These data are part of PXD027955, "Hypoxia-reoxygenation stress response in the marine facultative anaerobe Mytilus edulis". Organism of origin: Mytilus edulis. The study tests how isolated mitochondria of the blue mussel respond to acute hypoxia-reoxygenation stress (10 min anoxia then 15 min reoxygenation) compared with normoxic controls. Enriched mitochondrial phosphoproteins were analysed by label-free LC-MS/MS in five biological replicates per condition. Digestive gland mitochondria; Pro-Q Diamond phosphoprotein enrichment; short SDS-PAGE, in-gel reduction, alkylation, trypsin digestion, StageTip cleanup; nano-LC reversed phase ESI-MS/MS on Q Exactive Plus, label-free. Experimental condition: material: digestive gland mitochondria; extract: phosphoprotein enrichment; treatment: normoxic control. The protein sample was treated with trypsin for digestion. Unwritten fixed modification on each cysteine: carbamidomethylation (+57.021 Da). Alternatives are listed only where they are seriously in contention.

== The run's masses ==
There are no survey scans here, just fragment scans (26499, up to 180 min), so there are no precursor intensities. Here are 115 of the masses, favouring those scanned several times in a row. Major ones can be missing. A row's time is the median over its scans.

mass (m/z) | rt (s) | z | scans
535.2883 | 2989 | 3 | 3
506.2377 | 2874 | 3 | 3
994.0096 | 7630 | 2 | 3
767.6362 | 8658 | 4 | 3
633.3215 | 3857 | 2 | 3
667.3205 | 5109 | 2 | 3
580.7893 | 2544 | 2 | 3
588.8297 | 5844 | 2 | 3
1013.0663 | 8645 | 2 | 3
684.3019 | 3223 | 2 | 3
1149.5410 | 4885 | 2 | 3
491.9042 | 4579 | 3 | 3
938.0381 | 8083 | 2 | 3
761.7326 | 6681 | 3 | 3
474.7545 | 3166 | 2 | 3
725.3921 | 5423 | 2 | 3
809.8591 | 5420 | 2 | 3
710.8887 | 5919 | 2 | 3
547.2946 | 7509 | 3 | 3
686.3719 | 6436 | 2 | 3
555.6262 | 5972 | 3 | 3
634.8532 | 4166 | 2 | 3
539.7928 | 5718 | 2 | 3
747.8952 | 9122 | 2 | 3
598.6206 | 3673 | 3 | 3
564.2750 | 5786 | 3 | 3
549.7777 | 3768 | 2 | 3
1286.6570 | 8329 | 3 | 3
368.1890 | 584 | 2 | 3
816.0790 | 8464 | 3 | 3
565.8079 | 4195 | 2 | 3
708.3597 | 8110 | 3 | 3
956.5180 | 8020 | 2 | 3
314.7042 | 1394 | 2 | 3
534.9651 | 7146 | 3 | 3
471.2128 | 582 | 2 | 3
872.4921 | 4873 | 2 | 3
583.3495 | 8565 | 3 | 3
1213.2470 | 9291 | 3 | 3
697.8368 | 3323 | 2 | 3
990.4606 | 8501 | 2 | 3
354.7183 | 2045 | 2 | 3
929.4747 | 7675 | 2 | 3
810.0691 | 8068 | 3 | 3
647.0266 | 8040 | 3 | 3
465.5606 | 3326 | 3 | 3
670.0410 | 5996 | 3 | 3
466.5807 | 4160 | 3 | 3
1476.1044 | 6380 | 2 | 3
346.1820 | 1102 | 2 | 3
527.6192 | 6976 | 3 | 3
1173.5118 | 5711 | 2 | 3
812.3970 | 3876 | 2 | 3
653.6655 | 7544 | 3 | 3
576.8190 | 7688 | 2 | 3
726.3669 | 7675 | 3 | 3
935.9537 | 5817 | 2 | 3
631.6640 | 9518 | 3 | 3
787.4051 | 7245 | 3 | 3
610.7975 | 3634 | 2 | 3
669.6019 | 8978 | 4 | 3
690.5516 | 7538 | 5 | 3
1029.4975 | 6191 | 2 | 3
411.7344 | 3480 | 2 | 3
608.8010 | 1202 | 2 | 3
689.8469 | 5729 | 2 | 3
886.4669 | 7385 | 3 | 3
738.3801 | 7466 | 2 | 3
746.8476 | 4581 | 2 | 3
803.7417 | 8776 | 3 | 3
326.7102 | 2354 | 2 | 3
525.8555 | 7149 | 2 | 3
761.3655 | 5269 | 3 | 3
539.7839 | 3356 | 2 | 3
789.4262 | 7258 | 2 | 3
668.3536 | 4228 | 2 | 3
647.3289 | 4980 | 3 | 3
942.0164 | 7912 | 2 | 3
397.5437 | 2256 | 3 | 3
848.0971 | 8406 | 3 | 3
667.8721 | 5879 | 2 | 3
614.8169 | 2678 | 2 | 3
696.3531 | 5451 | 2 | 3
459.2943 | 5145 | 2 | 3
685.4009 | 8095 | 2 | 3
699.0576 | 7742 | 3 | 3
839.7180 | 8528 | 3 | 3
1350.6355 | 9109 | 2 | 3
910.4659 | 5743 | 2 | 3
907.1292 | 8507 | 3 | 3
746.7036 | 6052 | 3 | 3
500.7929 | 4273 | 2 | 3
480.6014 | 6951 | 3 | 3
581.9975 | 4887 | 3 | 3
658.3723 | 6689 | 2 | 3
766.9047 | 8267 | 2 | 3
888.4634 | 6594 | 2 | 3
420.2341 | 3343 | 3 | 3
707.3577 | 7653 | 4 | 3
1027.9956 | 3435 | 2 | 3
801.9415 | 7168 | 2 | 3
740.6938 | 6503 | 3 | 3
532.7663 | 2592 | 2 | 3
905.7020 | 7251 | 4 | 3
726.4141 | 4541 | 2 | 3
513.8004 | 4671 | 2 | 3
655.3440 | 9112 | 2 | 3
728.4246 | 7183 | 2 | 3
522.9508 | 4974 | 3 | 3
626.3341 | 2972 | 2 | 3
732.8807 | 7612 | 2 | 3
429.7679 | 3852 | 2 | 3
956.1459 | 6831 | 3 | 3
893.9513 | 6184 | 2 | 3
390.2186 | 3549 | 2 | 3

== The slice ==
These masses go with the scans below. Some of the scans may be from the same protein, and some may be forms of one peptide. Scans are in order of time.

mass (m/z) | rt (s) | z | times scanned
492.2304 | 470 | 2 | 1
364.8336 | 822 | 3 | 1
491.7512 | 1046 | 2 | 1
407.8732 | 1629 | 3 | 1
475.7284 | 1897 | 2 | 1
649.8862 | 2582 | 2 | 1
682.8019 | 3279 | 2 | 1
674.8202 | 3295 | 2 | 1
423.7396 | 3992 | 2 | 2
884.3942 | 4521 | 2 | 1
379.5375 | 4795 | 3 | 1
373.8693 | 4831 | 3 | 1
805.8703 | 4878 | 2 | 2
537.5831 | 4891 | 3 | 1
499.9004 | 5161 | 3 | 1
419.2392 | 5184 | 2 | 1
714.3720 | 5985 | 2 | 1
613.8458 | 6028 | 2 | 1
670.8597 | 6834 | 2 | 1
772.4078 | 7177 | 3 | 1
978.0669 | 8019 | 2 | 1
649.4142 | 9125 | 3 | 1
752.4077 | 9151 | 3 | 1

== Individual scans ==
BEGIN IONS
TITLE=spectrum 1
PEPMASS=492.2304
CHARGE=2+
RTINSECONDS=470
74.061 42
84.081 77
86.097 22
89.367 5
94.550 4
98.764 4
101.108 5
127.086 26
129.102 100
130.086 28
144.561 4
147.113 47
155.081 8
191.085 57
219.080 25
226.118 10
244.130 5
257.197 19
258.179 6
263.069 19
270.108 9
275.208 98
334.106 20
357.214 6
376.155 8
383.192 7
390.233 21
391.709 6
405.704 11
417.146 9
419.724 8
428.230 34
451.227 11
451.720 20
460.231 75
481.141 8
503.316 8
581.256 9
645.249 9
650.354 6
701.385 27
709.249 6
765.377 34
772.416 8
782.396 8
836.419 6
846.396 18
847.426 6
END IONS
Top candidate: M(+15.99)ADM(+15.99)IDKK [99%]
Ions assigned:
y1 147.113
y2 275.208
y3 390.233
y4 503.316
y5 650.354
y6 765.377
y6 2+ 383.192
y7 836.419
b2 219.080
b3 334.106
b4 481.141
b6 709.249
y1-H2O 129.102
y1-NH3 130.086
y2-H2O 257.197
y2-NH3 258.179
y6-CH4SO 701.385
y7-CH4SO 772.416
b2-CH4SO 155.081
b3-CH4SO 270.108
b4-CH4SO 417.146
a2 191.085
parent-CH4SO 2+ 460.231
internal-IDK 357.214
internal-DM(+15.99)I 376.155
immonium K-NH3 84.081
immonium L/I 86.097
immonium K 101.108

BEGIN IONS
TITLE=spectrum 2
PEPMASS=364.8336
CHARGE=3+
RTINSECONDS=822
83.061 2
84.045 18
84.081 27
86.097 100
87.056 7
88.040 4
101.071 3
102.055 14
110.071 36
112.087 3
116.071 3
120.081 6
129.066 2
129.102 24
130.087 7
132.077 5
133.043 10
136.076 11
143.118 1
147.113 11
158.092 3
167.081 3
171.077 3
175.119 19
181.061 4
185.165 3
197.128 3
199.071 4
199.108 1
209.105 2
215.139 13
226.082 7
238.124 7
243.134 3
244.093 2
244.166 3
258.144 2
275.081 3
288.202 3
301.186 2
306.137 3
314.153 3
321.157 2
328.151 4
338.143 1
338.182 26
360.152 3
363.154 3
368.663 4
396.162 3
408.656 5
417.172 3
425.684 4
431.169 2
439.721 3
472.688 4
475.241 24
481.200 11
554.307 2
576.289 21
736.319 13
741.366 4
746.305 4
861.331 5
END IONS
Top candidate: LENCTHYR [99%]
Ions assigned:
y1 175.119
y2 338.182
y3 475.241
y3 2+ 238.124
y4 576.289
y5 736.319
y5 2+ 368.663
y6 2+ 425.684
b2 243.134
y1-NH3 158.092
y2-NH3 321.157
y5-NH3 2+ 360.152
y6-NH3 2+ 417.172
y7-H2O 2+ 481.200
a2 215.139
internal-EN-H2O 226.082
internal-EN 244.093
internal-NC 275.081
immonium E-H2O 84.045
immonium L/I 86.097
immonium N 87.056
immonium E 102.055
immonium H 110.071
immonium R-NH3 112.087
immonium C(cam) 133.043
immonium Y 136.076

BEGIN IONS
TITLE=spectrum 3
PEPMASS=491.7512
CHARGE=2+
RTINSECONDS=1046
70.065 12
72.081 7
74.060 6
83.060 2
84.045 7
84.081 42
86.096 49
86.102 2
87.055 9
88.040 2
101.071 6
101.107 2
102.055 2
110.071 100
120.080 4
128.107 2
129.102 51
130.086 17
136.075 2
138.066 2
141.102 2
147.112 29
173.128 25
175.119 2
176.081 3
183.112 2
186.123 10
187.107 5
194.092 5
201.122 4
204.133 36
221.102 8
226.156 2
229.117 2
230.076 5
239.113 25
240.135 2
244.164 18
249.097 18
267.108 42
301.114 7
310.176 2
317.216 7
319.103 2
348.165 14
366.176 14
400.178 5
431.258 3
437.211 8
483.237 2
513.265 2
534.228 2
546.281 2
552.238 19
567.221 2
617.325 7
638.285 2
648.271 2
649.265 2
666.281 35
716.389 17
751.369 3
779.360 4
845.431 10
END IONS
Top candidate: HEVADNIGK [99%]
Ions assigned:
y1 147.112
y2 204.133
y3 317.216
y4 431.258
y5 546.281
y6 617.325
y7 716.389
y8 845.431
b2 267.108
b3 366.176
b4 437.211
b5 552.238
b6 666.281
b7 779.360
y1-H2O 129.102
y1-NH3 130.086
y2-H2O 186.123
y2-NH3 187.107
b2-H2O 249.097
b3-H2O 348.165
b5-H2O 534.228
b6-H2O 648.271
a2 239.113
a6 638.285
a7 751.369
parent-NH3 2+ 483.237
internal-EV-CO 201.122
internal-EV 229.117
internal-DN 230.076
internal-ADN 301.114
internal-VADN 400.178
immonium V 72.081
immonium E-H2O 84.045
immonium K-NH3 84.081
immonium L/I 86.096
immonium N 87.055
immonium D 88.040
immonium K 101.107
immonium E 102.055
immonium H 110.071

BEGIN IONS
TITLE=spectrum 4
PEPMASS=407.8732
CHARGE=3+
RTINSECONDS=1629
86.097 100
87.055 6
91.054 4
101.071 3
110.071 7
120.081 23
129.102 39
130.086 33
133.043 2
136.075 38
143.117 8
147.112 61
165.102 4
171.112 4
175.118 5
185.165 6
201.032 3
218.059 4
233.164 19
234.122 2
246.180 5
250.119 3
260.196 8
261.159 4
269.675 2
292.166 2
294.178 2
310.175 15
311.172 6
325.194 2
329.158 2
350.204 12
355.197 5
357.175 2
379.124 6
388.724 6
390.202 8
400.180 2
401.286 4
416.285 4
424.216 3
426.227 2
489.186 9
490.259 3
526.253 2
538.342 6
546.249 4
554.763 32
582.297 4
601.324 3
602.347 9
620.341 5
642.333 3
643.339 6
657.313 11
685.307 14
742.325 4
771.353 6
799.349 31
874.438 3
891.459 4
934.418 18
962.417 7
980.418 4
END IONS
Top candidate: IGCDRPVNYK [99%]
Ions assigned:
y1 147.112
y2 310.175
y3 424.216
y5 620.341
y6 2+ 388.724
y7 891.459
y8 2+ 526.253
y9 2+ 554.763
b2 171.112
y1-H2O 129.102
y1-NH3 130.086
y2-H2O 292.166
y7-NH3 874.438
y9-NH3 2+ 546.249
a2 143.117
internal-GC 218.059
internal-PVN 311.172
internal-GCDR 489.186
immonium L/I 86.097
immonium N 87.055
immonium C(cam) 133.043
immonium Y 136.075

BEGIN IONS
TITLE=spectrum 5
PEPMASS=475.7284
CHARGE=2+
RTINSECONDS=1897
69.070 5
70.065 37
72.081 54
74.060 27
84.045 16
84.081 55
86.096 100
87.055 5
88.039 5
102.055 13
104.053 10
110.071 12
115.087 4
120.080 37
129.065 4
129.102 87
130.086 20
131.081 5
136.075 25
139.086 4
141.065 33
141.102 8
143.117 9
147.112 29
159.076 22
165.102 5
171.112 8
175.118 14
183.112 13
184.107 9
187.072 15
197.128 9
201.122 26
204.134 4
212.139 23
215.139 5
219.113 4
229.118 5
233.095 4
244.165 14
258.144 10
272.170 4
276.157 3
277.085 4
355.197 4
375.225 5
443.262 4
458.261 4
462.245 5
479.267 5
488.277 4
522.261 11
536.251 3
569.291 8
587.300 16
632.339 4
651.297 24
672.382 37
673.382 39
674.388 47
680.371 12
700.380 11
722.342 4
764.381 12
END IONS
Top candidate: ADIEM(+15.99)VEK [99%]
Ions assigned:
y1 147.112
y2 276.157
y3 375.225
y4 522.261
y5 651.297
y6 764.381
b2 187.072
y1-H2O 129.102
y1-NH3 130.086
y2-H2O 258.144
y4-CH4SO 458.261
y5-CH4SO 587.300
a2 159.076
immonium V 72.081
immonium E-H2O 84.045
immonium K-NH3 84.081
immonium L/I 86.096
immonium D 88.039
immonium E 102.055
immonium M 104.053

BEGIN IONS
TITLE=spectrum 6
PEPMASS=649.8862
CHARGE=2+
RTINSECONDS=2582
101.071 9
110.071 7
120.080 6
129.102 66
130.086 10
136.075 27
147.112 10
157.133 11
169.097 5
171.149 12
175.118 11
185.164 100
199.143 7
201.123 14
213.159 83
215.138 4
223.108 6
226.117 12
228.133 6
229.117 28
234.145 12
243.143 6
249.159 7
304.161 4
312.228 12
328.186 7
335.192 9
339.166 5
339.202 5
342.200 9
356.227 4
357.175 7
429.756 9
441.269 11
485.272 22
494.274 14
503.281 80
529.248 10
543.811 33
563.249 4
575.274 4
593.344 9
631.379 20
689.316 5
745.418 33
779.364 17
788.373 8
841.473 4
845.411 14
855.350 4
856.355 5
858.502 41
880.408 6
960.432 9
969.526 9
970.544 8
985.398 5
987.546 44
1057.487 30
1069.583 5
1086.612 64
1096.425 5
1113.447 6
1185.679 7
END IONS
Top candidate: IVVELNKPATSK [99%]
Ions assigned:
y1 147.112
y2 234.145
y3 335.192
y5 503.281
y6 631.379
y7 745.418
y8 858.502
y8 2+ 429.756
y9 987.546
y9 2+ 494.274
y10 1086.612
y10 2+ 543.811
y11 1185.679
y11 2+ 593.344
b2 213.159
b3 312.228
b4 441.269
y1-H2O 129.102
y1-NH3 130.086
y5-H2O 485.272
y8-NH3 841.473
y9-H2O 969.526
y10-NH3 1069.583
a2 185.164
internal-PA 169.097
internal-VV-CO 171.149
internal-VV 199.143
internal-VE-CO 201.123
internal-LN 228.133
internal-VE 229.117
internal-NK 243.143
internal-VVE 328.186
internal-ELN-H2O 339.166
internal-VEL 342.200
internal-LNK 356.227
internal-ELN 357.175

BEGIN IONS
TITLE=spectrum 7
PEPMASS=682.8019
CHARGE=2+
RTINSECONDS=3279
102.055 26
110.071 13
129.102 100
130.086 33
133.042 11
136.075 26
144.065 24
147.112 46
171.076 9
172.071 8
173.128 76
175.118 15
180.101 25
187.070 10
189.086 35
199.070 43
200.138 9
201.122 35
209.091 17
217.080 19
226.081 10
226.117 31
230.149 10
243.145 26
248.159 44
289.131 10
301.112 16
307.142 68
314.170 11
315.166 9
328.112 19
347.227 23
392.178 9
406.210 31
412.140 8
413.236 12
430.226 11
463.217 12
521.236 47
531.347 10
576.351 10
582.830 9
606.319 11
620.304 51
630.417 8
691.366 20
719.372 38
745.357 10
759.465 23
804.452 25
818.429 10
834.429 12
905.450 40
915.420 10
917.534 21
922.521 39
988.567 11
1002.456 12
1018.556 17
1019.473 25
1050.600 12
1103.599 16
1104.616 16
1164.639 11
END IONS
Top candidate: DTENGEVVDVCK [99%]
Ions assigned:
y1 147.112
y2 307.142
y3 406.210
y4 521.236
y5 620.304
y6 719.372
y9 1019.473
b2 217.080
y1-H2O 129.102
y1-NH3 130.086
y2-H2O 289.131
y9-NH3 1002.456
b2-H2O 199.070
b3-H2O 328.112
a2 189.086
internal-ENG 301.112
internal-VVD 314.170
internal-VVDV 413.236
immonium E 102.055
immonium C(cam) 133.042
Likely also present: SINKYEVAIVTK, charge 2, m/z 682.89; its peaks: b2 201.122, y2 248.159, b3 315.166, y3 347.227, y5 531.347, b5 606.319, y6 630.417, b7 834.429, y8 922.521, b9 1018.556

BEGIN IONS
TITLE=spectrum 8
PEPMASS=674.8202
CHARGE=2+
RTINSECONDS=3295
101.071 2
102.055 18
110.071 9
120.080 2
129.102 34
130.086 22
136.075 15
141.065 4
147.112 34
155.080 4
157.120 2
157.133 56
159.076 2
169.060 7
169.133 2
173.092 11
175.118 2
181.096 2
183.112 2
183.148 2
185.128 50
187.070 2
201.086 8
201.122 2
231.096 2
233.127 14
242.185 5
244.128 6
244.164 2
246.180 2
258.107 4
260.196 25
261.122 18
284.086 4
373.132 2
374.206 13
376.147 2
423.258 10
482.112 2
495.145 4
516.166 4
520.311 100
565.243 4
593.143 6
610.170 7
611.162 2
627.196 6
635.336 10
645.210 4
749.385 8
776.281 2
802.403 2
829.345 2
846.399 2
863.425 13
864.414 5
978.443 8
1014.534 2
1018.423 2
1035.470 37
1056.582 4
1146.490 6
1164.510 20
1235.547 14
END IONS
Top candidate: LAEGDNNDPYLK [99%]
Ions assigned:
y1 147.112
y2 260.196
y3 423.258
y4 520.311
y5 635.336
y6 749.385
y7 863.425
y8 978.443
y9 1035.470
y10 1164.510
y11 1235.547
b2 185.128
y1-H2O 129.102
y1-NH3 130.086
y2-H2O 242.185
y7-NH3 846.399
a2 157.133
internal-EG-CO 159.076
internal-EG-H2O 169.060
internal-AE-CO 173.092
internal-EG 187.070
internal-AE 201.086
internal-PY-CO 233.127
internal-AEG 258.107
internal-PY 261.122
internal-AEGD 373.132
internal-PYL 374.206
internal-DPY 376.147
immonium E 102.055
immonium Y 136.075

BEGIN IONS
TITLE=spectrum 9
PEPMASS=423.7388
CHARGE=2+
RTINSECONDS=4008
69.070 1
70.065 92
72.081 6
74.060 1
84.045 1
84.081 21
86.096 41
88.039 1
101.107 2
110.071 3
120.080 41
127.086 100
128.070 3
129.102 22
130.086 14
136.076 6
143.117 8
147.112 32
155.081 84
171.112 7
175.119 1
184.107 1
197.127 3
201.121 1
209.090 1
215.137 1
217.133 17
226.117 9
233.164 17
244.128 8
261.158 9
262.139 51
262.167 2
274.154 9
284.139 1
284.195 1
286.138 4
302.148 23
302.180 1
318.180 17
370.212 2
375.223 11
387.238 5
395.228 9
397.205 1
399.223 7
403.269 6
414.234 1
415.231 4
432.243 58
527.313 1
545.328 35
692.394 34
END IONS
Top candidate: GPFIGIDK [99%]
Ions assigned:
y1 147.112
y2 262.139
y3 375.223
y4 432.243
y5 545.328
y6 692.394
y7 2+ 395.228
b2 155.081
b3 302.148
b4 415.231
y1-H2O 129.102
y1-NH3 130.086
y2-H2O 244.128
y4-H2O 414.234
y5-H2O 527.313
b3-H2O 284.139
a2 127.086
a3 274.154
a4 387.238
internal-IG-CO 143.117
internal-IG 171.112
internal-FI-CO 233.164
internal-FI 261.158
internal-IGI 284.195
internal-GID 286.138
internal-FIG 318.180
internal-IGID 399.223
immonium P 70.065
immonium K-NH3 84.081
immonium L/I 86.096
immonium D 88.039
immonium K 101.107
immonium F 120.080

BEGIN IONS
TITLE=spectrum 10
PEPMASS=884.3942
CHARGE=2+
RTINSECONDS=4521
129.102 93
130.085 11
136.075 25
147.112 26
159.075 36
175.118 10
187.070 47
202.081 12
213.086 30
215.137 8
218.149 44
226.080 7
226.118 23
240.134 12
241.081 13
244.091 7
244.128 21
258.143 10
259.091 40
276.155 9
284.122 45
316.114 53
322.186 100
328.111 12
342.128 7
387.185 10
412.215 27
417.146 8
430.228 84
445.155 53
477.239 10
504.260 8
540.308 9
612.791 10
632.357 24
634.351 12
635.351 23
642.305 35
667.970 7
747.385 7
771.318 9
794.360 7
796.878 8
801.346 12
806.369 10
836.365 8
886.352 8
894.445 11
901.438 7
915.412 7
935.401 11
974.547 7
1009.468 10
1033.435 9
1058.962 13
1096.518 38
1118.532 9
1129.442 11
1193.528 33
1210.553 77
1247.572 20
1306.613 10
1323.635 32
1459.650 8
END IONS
Top candidate: DAEEINSDFDKVEEK [90%]
Ions assigned:
y1 147.112
y2 276.155
y4 504.260
y5 632.357
y6 747.385
y7 894.445
y8 1009.468
y9 1096.518
y10 1210.553
y11 1323.635
b2 187.070
b3 316.114
b4 445.155
y1-H2O 129.102
y1-NH3 130.085
y2-H2O 258.143
y3-H2O 387.185
y10-NH3 1193.528
y11-NH3 1306.613
a2 159.075

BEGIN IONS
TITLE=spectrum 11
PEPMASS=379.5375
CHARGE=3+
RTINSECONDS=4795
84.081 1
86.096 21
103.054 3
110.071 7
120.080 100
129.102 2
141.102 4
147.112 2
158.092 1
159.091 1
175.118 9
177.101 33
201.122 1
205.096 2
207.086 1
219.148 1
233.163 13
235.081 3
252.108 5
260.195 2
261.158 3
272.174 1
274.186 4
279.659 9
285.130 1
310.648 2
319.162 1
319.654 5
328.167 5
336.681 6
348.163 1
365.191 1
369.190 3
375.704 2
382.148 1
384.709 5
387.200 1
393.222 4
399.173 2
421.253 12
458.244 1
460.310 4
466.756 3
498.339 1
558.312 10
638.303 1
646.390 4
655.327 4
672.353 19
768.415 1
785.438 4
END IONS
Top candidate: GFFLNHFVR [99%]
Ions assigned:
y1 175.118
y2 274.186
y3 421.253
y4 558.312
y4 2+ 279.659
y5 672.353
y5 2+ 336.681
y6 785.438
y6 2+ 393.222
y7 2+ 466.756
b2 205.096
y1-NH3 158.092
y5-NH3 655.327
y5-NH3 2+ 328.167
y6-NH3 768.415
y6-NH3 2+ 384.709
y7-NH3 2+ 458.244
a2 177.101
internal-FL-CO 233.163
internal-NH 252.108
internal-FL 261.158
internal-HF 285.130
internal-LNH 365.191
internal-NHF 399.173
immonium L/I 86.096
immonium H 110.071
immonium F 120.080

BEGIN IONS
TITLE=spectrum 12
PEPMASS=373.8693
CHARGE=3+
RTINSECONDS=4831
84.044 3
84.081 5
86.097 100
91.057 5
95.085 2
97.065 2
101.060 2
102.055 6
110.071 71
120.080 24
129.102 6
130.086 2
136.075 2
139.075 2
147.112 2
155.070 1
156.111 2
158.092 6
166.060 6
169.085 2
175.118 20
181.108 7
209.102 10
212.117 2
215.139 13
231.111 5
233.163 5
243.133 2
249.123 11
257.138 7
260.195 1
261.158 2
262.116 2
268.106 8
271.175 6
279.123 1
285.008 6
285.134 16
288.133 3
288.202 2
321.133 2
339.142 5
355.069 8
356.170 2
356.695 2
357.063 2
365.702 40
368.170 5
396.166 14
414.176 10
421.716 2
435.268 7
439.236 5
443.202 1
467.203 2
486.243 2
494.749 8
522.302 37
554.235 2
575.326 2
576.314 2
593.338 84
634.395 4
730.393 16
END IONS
Top candidate: LEFHASFLR [99%]
Ions assigned:
y1 175.118
y2 288.202
y3 435.268
y4 522.302
y5 593.338
y6 730.393
y6 2+ 365.702
y7 2+ 439.236
b2 243.133
y1-NH3 158.092
y2-NH3 271.175
y5-H2O 575.326
y5-NH3 576.314
y6-H2O 2+ 356.695
y8-H2O 2+ 494.749
a2 215.139
internal-HA-CO 181.108
internal-HA 209.102
internal-FL-CO 233.163
internal-FH-CO 257.138
internal-FL 261.158
internal-FH 285.134
internal-FHA 356.170
internal-EFH-H2O 396.166
internal-EFH 414.176
internal-FHAS 443.202
immonium E-H2O 84.044
immonium L/I 86.097
immonium E 102.055
immonium H 110.071
immonium F 120.080

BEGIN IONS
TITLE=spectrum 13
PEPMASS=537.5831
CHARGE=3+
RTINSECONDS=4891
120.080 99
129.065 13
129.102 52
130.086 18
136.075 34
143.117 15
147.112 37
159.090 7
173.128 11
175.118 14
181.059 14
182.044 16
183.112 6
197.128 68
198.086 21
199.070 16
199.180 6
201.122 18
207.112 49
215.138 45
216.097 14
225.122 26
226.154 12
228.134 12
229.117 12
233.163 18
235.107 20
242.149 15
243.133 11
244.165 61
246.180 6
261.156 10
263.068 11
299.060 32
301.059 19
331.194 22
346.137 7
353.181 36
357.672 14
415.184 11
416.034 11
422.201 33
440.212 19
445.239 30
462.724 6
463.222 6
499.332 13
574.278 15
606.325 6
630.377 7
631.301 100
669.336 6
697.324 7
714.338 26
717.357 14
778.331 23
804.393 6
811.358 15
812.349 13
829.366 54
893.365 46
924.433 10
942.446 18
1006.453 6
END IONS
Top candidate: ELQSFIDM(+15.99)GENSPK [99%]
Ions assigned:
y1 147.112
y2 244.165
y3 331.194
y4 445.239
y5 574.278
y6 631.301
y7 778.331
y8 893.365
y9 1006.453
b2 243.133
y1-H2O 129.102
y1-NH3 130.086
y2-H2O 226.154
y7-CH4SO 714.338
y8-CH4SO 829.366
y9-CH4SO 942.446
b2-H2O 225.122
b3-H2O 353.181
b4-H2O 440.212
a2 215.138
internal-QS-H2O 198.086
internal-ID-CO 201.122
internal-SF-CO 207.112
internal-QS 216.097
internal-ID 229.117
internal-SF 235.107
internal-LQ 242.149
internal-DM(+15.99) 263.068
immonium F 120.080

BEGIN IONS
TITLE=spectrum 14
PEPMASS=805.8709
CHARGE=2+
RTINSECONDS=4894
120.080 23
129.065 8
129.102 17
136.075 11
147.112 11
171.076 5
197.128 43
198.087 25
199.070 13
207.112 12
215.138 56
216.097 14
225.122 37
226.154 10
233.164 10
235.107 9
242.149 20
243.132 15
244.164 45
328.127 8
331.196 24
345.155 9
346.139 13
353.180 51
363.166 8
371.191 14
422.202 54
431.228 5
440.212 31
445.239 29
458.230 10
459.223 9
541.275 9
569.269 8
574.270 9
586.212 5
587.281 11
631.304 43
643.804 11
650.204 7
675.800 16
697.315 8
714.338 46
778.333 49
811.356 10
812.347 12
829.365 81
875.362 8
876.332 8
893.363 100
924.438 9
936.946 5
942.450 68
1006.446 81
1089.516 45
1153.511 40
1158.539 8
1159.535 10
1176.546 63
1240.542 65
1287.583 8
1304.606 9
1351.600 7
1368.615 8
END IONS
The same neutral mass as scan 13, at another charge and at about the same time. Shared peaks include scan 13's y1, y2, y3, y4, y6, y7, y8 and y9.
Top candidate: ELQSFIDM(+15.99)GENSPK [99%]
Ions assigned:
y1 147.112
y2 244.164
y3 331.196
y4 445.239
y6 631.304
y7 778.333
y8 893.363
y9 1006.446
y10 1153.511
y11 1240.542
y12 1368.615
b2 243.132
b3 371.191
y1-H2O 129.102
y2-H2O 226.154
y7-CH4SO 714.338
y8-CH4SO 829.365
y8-H2O 875.362
y8-NH3 876.332
y9-CH4SO 942.450
y10-CH4SO 1089.516
y11-CH4SO 1176.546
y12-CH4SO 1304.606
y12-H2O 2+ 675.800
b2-H2O 225.122
b3-H2O 353.180
b4-H2O 440.212
b5-H2O 587.281
a2 215.138
internal-QS-H2O 198.087
internal-SF-CO 207.112
internal-QS 216.097
internal-SF 235.107
internal-LQ 242.149
internal-QSF-H2O 345.155
internal-QSF 363.166
immonium F 120.080

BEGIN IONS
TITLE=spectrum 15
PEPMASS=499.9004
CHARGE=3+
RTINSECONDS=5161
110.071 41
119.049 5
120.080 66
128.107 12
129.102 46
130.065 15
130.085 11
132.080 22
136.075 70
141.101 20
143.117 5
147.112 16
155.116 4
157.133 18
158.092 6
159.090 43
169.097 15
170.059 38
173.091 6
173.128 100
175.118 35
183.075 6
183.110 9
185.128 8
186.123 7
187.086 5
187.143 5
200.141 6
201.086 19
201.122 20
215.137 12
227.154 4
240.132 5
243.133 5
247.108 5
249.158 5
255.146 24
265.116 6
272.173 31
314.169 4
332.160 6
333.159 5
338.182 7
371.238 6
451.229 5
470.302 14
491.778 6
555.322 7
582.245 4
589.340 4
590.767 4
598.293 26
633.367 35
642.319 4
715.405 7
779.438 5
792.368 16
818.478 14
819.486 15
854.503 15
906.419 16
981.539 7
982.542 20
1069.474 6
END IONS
Top candidate: WIEYNGHFFER [99%]
Ions assigned:
y1 175.118
y3 451.229
y4 598.293
y6 792.368
y7 906.419
y8 1069.474
y1-NH3 158.092
y9-H2O 2+ 590.767
a2 272.173
immonium H 110.071
immonium F 120.080
immonium Y 136.075
immonium W 159.090

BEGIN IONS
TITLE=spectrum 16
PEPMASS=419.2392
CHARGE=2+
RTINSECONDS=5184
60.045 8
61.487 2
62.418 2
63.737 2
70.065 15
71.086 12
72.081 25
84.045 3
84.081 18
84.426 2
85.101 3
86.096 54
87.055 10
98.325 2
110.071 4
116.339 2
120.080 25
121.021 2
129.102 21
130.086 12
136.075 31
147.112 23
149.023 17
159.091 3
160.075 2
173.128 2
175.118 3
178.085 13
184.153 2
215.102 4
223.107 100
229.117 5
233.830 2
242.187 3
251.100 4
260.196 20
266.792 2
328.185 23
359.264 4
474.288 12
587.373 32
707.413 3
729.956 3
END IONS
Top candidate: SYLDVLK [95%]
Ions assigned:
y1 147.112
y2 260.196
y3 359.264
y4 474.288
y5 587.373
b2 251.100
y1-H2O 129.102
y1-NH3 130.086
y2-H2O 242.187
a1 60.045
a2 223.107
internal-DV 215.102
internal-LD 229.117
internal-LDV 328.185
immonium V 72.081
immonium K-NH3 84.081
immonium L/I 86.096
immonium Y 136.075

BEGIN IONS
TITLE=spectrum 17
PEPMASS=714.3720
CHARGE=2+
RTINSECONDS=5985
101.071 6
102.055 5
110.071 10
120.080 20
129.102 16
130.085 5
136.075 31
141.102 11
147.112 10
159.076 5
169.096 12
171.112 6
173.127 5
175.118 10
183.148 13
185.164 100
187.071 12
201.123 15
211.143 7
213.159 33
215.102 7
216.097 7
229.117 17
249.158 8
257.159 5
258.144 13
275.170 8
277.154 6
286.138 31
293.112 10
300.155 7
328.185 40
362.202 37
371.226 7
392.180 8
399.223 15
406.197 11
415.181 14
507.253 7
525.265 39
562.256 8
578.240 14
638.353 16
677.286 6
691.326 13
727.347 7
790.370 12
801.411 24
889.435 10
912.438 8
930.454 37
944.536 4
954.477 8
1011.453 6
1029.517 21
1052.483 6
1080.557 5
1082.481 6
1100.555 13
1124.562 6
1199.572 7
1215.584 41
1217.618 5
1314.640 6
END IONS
Top candidate: IVDAVEYLYSQK [99%]
Ions assigned:
y1 147.112
y2 275.170
y3 362.202
y4 525.265
y5 638.353
y6 801.411
y7 930.454
y8 1029.517
y9 1100.555
y10 1215.584
b2 213.159
b3 328.185
b4 399.223
y1-H2O 129.102
y1-NH3 130.085
y2-H2O 257.159
y2-NH3 258.144
y4-H2O 507.253
y7-H2O 912.438
a2 185.164
a4 371.226
internal-DA-CO 159.076
internal-AV 171.112
internal-DA 187.071
internal-VE-CO 201.123
internal-VD 215.102
internal-SQ 216.097
internal-VE 229.117
internal-YL-CO 249.158
internal-YL 277.154
internal-VDA 286.138
internal-EY 293.112
internal-AVE 300.155
internal-VEY 392.180
internal-EYL 406.197
internal-DAVE 415.181
immonium Q 101.071
immonium E 102.055
immonium Y 136.075

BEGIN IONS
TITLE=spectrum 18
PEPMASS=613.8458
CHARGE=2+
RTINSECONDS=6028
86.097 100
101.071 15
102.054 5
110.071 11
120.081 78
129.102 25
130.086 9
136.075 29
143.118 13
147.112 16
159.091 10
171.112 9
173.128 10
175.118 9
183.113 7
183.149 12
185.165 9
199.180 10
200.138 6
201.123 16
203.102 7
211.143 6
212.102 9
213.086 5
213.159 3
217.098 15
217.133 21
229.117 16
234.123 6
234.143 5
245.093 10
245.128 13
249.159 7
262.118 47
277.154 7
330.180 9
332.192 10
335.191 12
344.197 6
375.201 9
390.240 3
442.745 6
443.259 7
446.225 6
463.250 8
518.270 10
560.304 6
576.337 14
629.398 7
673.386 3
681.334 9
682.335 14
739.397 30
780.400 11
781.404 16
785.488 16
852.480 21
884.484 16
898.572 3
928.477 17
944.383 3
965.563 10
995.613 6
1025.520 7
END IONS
Top candidate: FNLLYLQTSK [90%]
Ions assigned:
y1 147.112
y2 234.143
y3 335.191
y4 463.250
y5 576.337
y6 739.397
y7 852.480
y8 965.563
b2 262.118
b3 375.201
y1-H2O 129.102
y1-NH3 130.086
y4-NH3 446.225
b2-NH3 245.093
a2 234.123
internal-LY-CO 249.159
internal-LY 277.154
internal-LLY 390.240
immonium L/I 86.097
immonium Q 101.071
immonium F 120.081
immonium Y 136.075

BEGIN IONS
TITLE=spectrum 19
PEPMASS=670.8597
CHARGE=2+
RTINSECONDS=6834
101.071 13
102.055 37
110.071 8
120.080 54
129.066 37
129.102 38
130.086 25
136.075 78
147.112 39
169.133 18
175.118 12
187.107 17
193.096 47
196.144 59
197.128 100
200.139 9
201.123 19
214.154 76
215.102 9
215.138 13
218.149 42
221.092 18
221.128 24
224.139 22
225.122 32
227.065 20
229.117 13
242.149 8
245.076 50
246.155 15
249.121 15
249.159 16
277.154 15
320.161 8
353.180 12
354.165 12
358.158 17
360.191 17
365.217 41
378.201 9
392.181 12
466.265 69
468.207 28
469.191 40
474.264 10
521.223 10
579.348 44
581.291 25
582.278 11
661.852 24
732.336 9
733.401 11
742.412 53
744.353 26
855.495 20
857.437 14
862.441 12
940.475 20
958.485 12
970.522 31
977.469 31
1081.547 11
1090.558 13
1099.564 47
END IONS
Top candidate: QIEDLYLTFAK [99%]
Ions assigned:
y1 147.112
y2 218.149
y3 365.217
y4 466.265
y5 579.348
y6 742.412
y7 855.495
y8 970.522
y9 1099.564
b2 242.149
y1-H2O 129.102
y1-NH3 130.086
y2-H2O 200.139
y2-NH3 201.123
y9-H2O 1081.547
b2-H2O 224.139
b2-NH3 225.122
b3-H2O 353.180
b3-NH3 354.165
b4-H2O 468.207
b4-NH3 469.191
b5-H2O 581.291
b5-NH3 582.278
b6-H2O 744.353
b7-H2O 857.437
b8-H2O 958.485
a1 101.071
a2 214.154
parent-H2O 2+ 661.852
internal-LT-H2O 197.128
internal-LT 215.138
internal-TF-CO 221.128
internal-ED-H2O 227.065
internal-DL 229.117
internal-ED 245.076
internal-TF 249.121
internal-LY-CO 249.159
internal-LY 277.154
internal-TFA 320.161
internal-IED 358.158
internal-YLT-H2O 360.191
internal-YLT 378.201
internal-DLY 392.181
internal-EDLY 521.223
immonium E 102.055
immonium F 120.080
immonium Y 136.075
Likely also present: GYLDVEDEIDEMKVEAR, charge 3, m/z 670.98; its peaks: y1 175.118, b2 221.092, y2 246.155, y4 474.264, y6 733.401, y7 862.441, y8 977.469, y9 1090.558

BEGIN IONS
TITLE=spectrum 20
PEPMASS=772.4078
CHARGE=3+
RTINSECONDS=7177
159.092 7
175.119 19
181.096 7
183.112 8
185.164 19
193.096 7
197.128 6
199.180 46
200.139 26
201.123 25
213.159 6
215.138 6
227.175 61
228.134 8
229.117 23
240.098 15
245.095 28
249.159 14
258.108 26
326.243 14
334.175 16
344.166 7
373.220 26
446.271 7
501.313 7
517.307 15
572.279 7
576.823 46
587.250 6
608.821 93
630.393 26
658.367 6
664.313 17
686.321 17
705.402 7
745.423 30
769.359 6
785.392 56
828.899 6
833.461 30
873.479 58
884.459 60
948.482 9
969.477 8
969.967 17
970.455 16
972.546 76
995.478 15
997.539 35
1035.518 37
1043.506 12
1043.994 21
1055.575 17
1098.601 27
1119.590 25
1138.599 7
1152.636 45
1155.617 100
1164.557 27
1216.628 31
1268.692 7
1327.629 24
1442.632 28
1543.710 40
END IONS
Top candidate: LLVIGYITDYESDQGFKPTR [90%]
Ions assigned:
y1 175.119
y3 373.220
y4 501.313
y6 705.402
y7 833.461
y8 948.482
y9 1035.518
y10 1164.557
y11 1327.629
y11 2+ 664.313
y12 1442.632
y13 1543.710
y14 2+ 828.899
y17 2+ 995.478
b2 227.175
b3 326.243
a2 199.180
internal-IGY 334.175

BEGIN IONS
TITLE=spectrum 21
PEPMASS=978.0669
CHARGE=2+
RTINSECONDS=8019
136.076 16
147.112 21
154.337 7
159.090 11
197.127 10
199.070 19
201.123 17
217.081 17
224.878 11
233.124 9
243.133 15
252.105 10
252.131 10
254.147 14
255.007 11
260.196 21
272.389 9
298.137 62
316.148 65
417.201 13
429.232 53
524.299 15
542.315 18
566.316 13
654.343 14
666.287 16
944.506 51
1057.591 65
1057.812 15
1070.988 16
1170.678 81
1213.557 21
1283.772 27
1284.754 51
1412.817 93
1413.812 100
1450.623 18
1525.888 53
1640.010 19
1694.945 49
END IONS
Top candidate: LDTVLERISNAGLKISPK with an M+1 precursor [30%] / anything else [70%]
Ions assigned:
y1 147.112
y12 1283.772
y13 1412.817
y14 1525.888
b4 429.232
b5 542.315
a2 201.123
internal-DTV-H2O 298.137
internal-DTV 316.148
y13 iso1 1413.812

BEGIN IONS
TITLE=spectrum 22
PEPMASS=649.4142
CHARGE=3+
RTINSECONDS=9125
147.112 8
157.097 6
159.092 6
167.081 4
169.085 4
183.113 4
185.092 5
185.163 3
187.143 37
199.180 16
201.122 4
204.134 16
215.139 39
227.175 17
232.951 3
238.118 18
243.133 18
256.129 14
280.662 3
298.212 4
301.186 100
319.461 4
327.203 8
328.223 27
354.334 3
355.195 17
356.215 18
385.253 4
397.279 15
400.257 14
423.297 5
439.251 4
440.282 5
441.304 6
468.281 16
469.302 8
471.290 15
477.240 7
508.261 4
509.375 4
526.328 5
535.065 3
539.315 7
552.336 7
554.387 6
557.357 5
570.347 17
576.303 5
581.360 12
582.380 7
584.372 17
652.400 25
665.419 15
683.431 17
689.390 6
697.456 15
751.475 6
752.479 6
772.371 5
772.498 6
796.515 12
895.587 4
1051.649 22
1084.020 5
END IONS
Top candidate: TLLILELVPSAVLIAVPGK [99%]
Ions assigned:
y1 147.112
y2 204.134
y3 301.186
y4 400.257
y5 471.290
y6 584.372
y7 697.456
y11 1051.649
y11 2+ 526.328
b2 215.139
b3 328.223
b4 441.304
b5 554.387
b6 683.431
b7 796.515
b8 895.587
b4-H2O 423.297
b6-H2O 665.419
a2 187.143
internal-PS-CO 157.097
internal-PS-H2O 167.081
internal-PS 185.092
internal-LL-CO 199.180
internal-LL 227.175
internal-PSA-H2O 238.118
internal-LE 243.133
internal-PSA 256.129
internal-LIA 298.212
internal-VPSA 355.195
internal-ILE 356.215
internal-AVLI 397.279
internal-ELVP 439.251
internal-PSAVL 468.281
internal-LILE 469.302
internal-PSAVLI 581.360

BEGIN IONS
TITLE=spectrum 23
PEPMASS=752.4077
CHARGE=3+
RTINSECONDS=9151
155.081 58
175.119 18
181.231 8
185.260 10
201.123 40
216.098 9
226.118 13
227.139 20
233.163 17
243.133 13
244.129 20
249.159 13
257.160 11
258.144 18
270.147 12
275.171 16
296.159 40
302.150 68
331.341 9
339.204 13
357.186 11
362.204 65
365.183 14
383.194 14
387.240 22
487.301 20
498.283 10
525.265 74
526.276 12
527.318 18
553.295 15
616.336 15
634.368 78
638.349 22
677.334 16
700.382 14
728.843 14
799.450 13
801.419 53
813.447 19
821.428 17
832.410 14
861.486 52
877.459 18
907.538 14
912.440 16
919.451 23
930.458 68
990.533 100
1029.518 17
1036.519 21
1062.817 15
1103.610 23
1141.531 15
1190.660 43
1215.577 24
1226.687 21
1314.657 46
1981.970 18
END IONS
Compared with scan 17, the neutral mass is about 827.47 Da heavier. Recurring here: scan 17's y2, y3, y4, y5, y6, y7, y8 and y10. Shifted by that mass: scan 17's b4 to 1226.687 (b12 here).
Top candidate: GPFIGIDKIVDAVEYLYSQK [90%]
Ions assigned:
y2 275.171
y3 362.204
y4 525.265
y5 638.349
y6 801.419
y7 930.458
y8 1029.518
y10 1215.577
y11 1314.657
b2 155.081
b3 302.150
b12 1226.687
y2-H2O 257.160
y2-NH3 258.144
y7-H2O 912.440

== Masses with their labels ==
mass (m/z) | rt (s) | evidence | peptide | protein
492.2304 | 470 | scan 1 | M(+15.99)ADM(+15.99)IDKK | PTGR3 (A0A8S3PQQ4)
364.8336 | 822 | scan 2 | LENCTHYR | Anoctamin (A0A8S3U3Q4)
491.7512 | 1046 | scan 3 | HEVADNIGK | CYP3A (A0A8S3QVL4)
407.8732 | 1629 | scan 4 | IGCDRPVNYK | PTGR3 (A0A8S3PQQ4)
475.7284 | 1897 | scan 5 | ADIEM(+15.99)VEK | CYP3A (A0A8S3QVL4)
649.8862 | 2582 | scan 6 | IVVELNKPATSK | PTGR3 (A0A8S3PQQ4)
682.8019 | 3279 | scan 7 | DTENGEVVDVCK | a variant or close relative of CYP3A (A0A8S3QVL4)
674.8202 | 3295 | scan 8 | LAEGDNNDPYLK | CYP3A (A0A8S3QVL4)
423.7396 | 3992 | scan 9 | GPFIGIDK | PTGR3 (A0A8S3PQQ4)
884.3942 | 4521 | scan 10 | DAEEINSDFDKVEEK | PIEZO1_2 (A0A8S3RFI7)
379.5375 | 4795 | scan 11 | GFFLNHFVR | PTGR3 (A0A8S3PQQ4)
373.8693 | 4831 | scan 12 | LEFHASFLR | PIEZO1_2 (A0A8S3RFI7)
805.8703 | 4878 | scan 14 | ELQSFIDM(+15.99)GENSPK | PTGR3 (A0A8S3PQQ4)
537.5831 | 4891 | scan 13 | ELQSFIDM(+15.99)GENSPK | PTGR3 (A0A8S3PQQ4)
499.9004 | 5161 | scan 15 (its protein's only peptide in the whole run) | WIEYNGHFFER | PPPDE domain-containing protein (A0A8S3RWV8) (rests on one peptide)
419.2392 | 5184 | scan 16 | SYLDVLK | PIEZO1_2 (A0A8S3RFI7)
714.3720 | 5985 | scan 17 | IVDAVEYLYSQK | PTGR3 (A0A8S3PQQ4)
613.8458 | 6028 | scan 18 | FNLLYLQTSK | Uncharacterized protein (A0A8S3V6S1)
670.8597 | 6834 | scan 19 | QIEDLYLTFAK | SPTA (A0A8S3VPR9)
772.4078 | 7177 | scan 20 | LLVIGYITDYESDQGFKPTR | PTGR3 (A0A8S3PQQ4)
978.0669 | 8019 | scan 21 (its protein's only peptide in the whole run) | LDTVLERISNAGLKISPK with an M+1 precursor (only a guess) | Gag3-Pol3 (A0A8S3QCW3), if the peptide is right (rests on one peptide)
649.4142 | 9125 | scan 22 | TLLILELVPSAVLIAVPGK | UBX domain-containing protein 4 (A0A8S3UFM2)
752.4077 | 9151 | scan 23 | GPFIGIDKIVDAVEYLYSQK | PTGR3 (A0A8S3PQQ4)

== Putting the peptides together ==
- Scans 1, 4, 6, 9, 11, 13, 14, 17, 20 and 23: 9 peptides of PTGR3 (MEDL_757, A0A8S3PQQ4). These scans cover residues 489-498, 539-558, 576-584, 593-634 and 639-650 of its 651 residues.
- Scans 3, 5, 7 and 8: 4 peptides of CYP3A (MEDL_13634, A0A8S3QVL4) or of its close relatives.
- Scans 10, 12 and 16: 3 peptides of PIEZO1_2 (MEDL_21209, A0A8S3RFI7). These scans cover residues 262-268, 959-973 and 1390-1398 of its 1623 residues.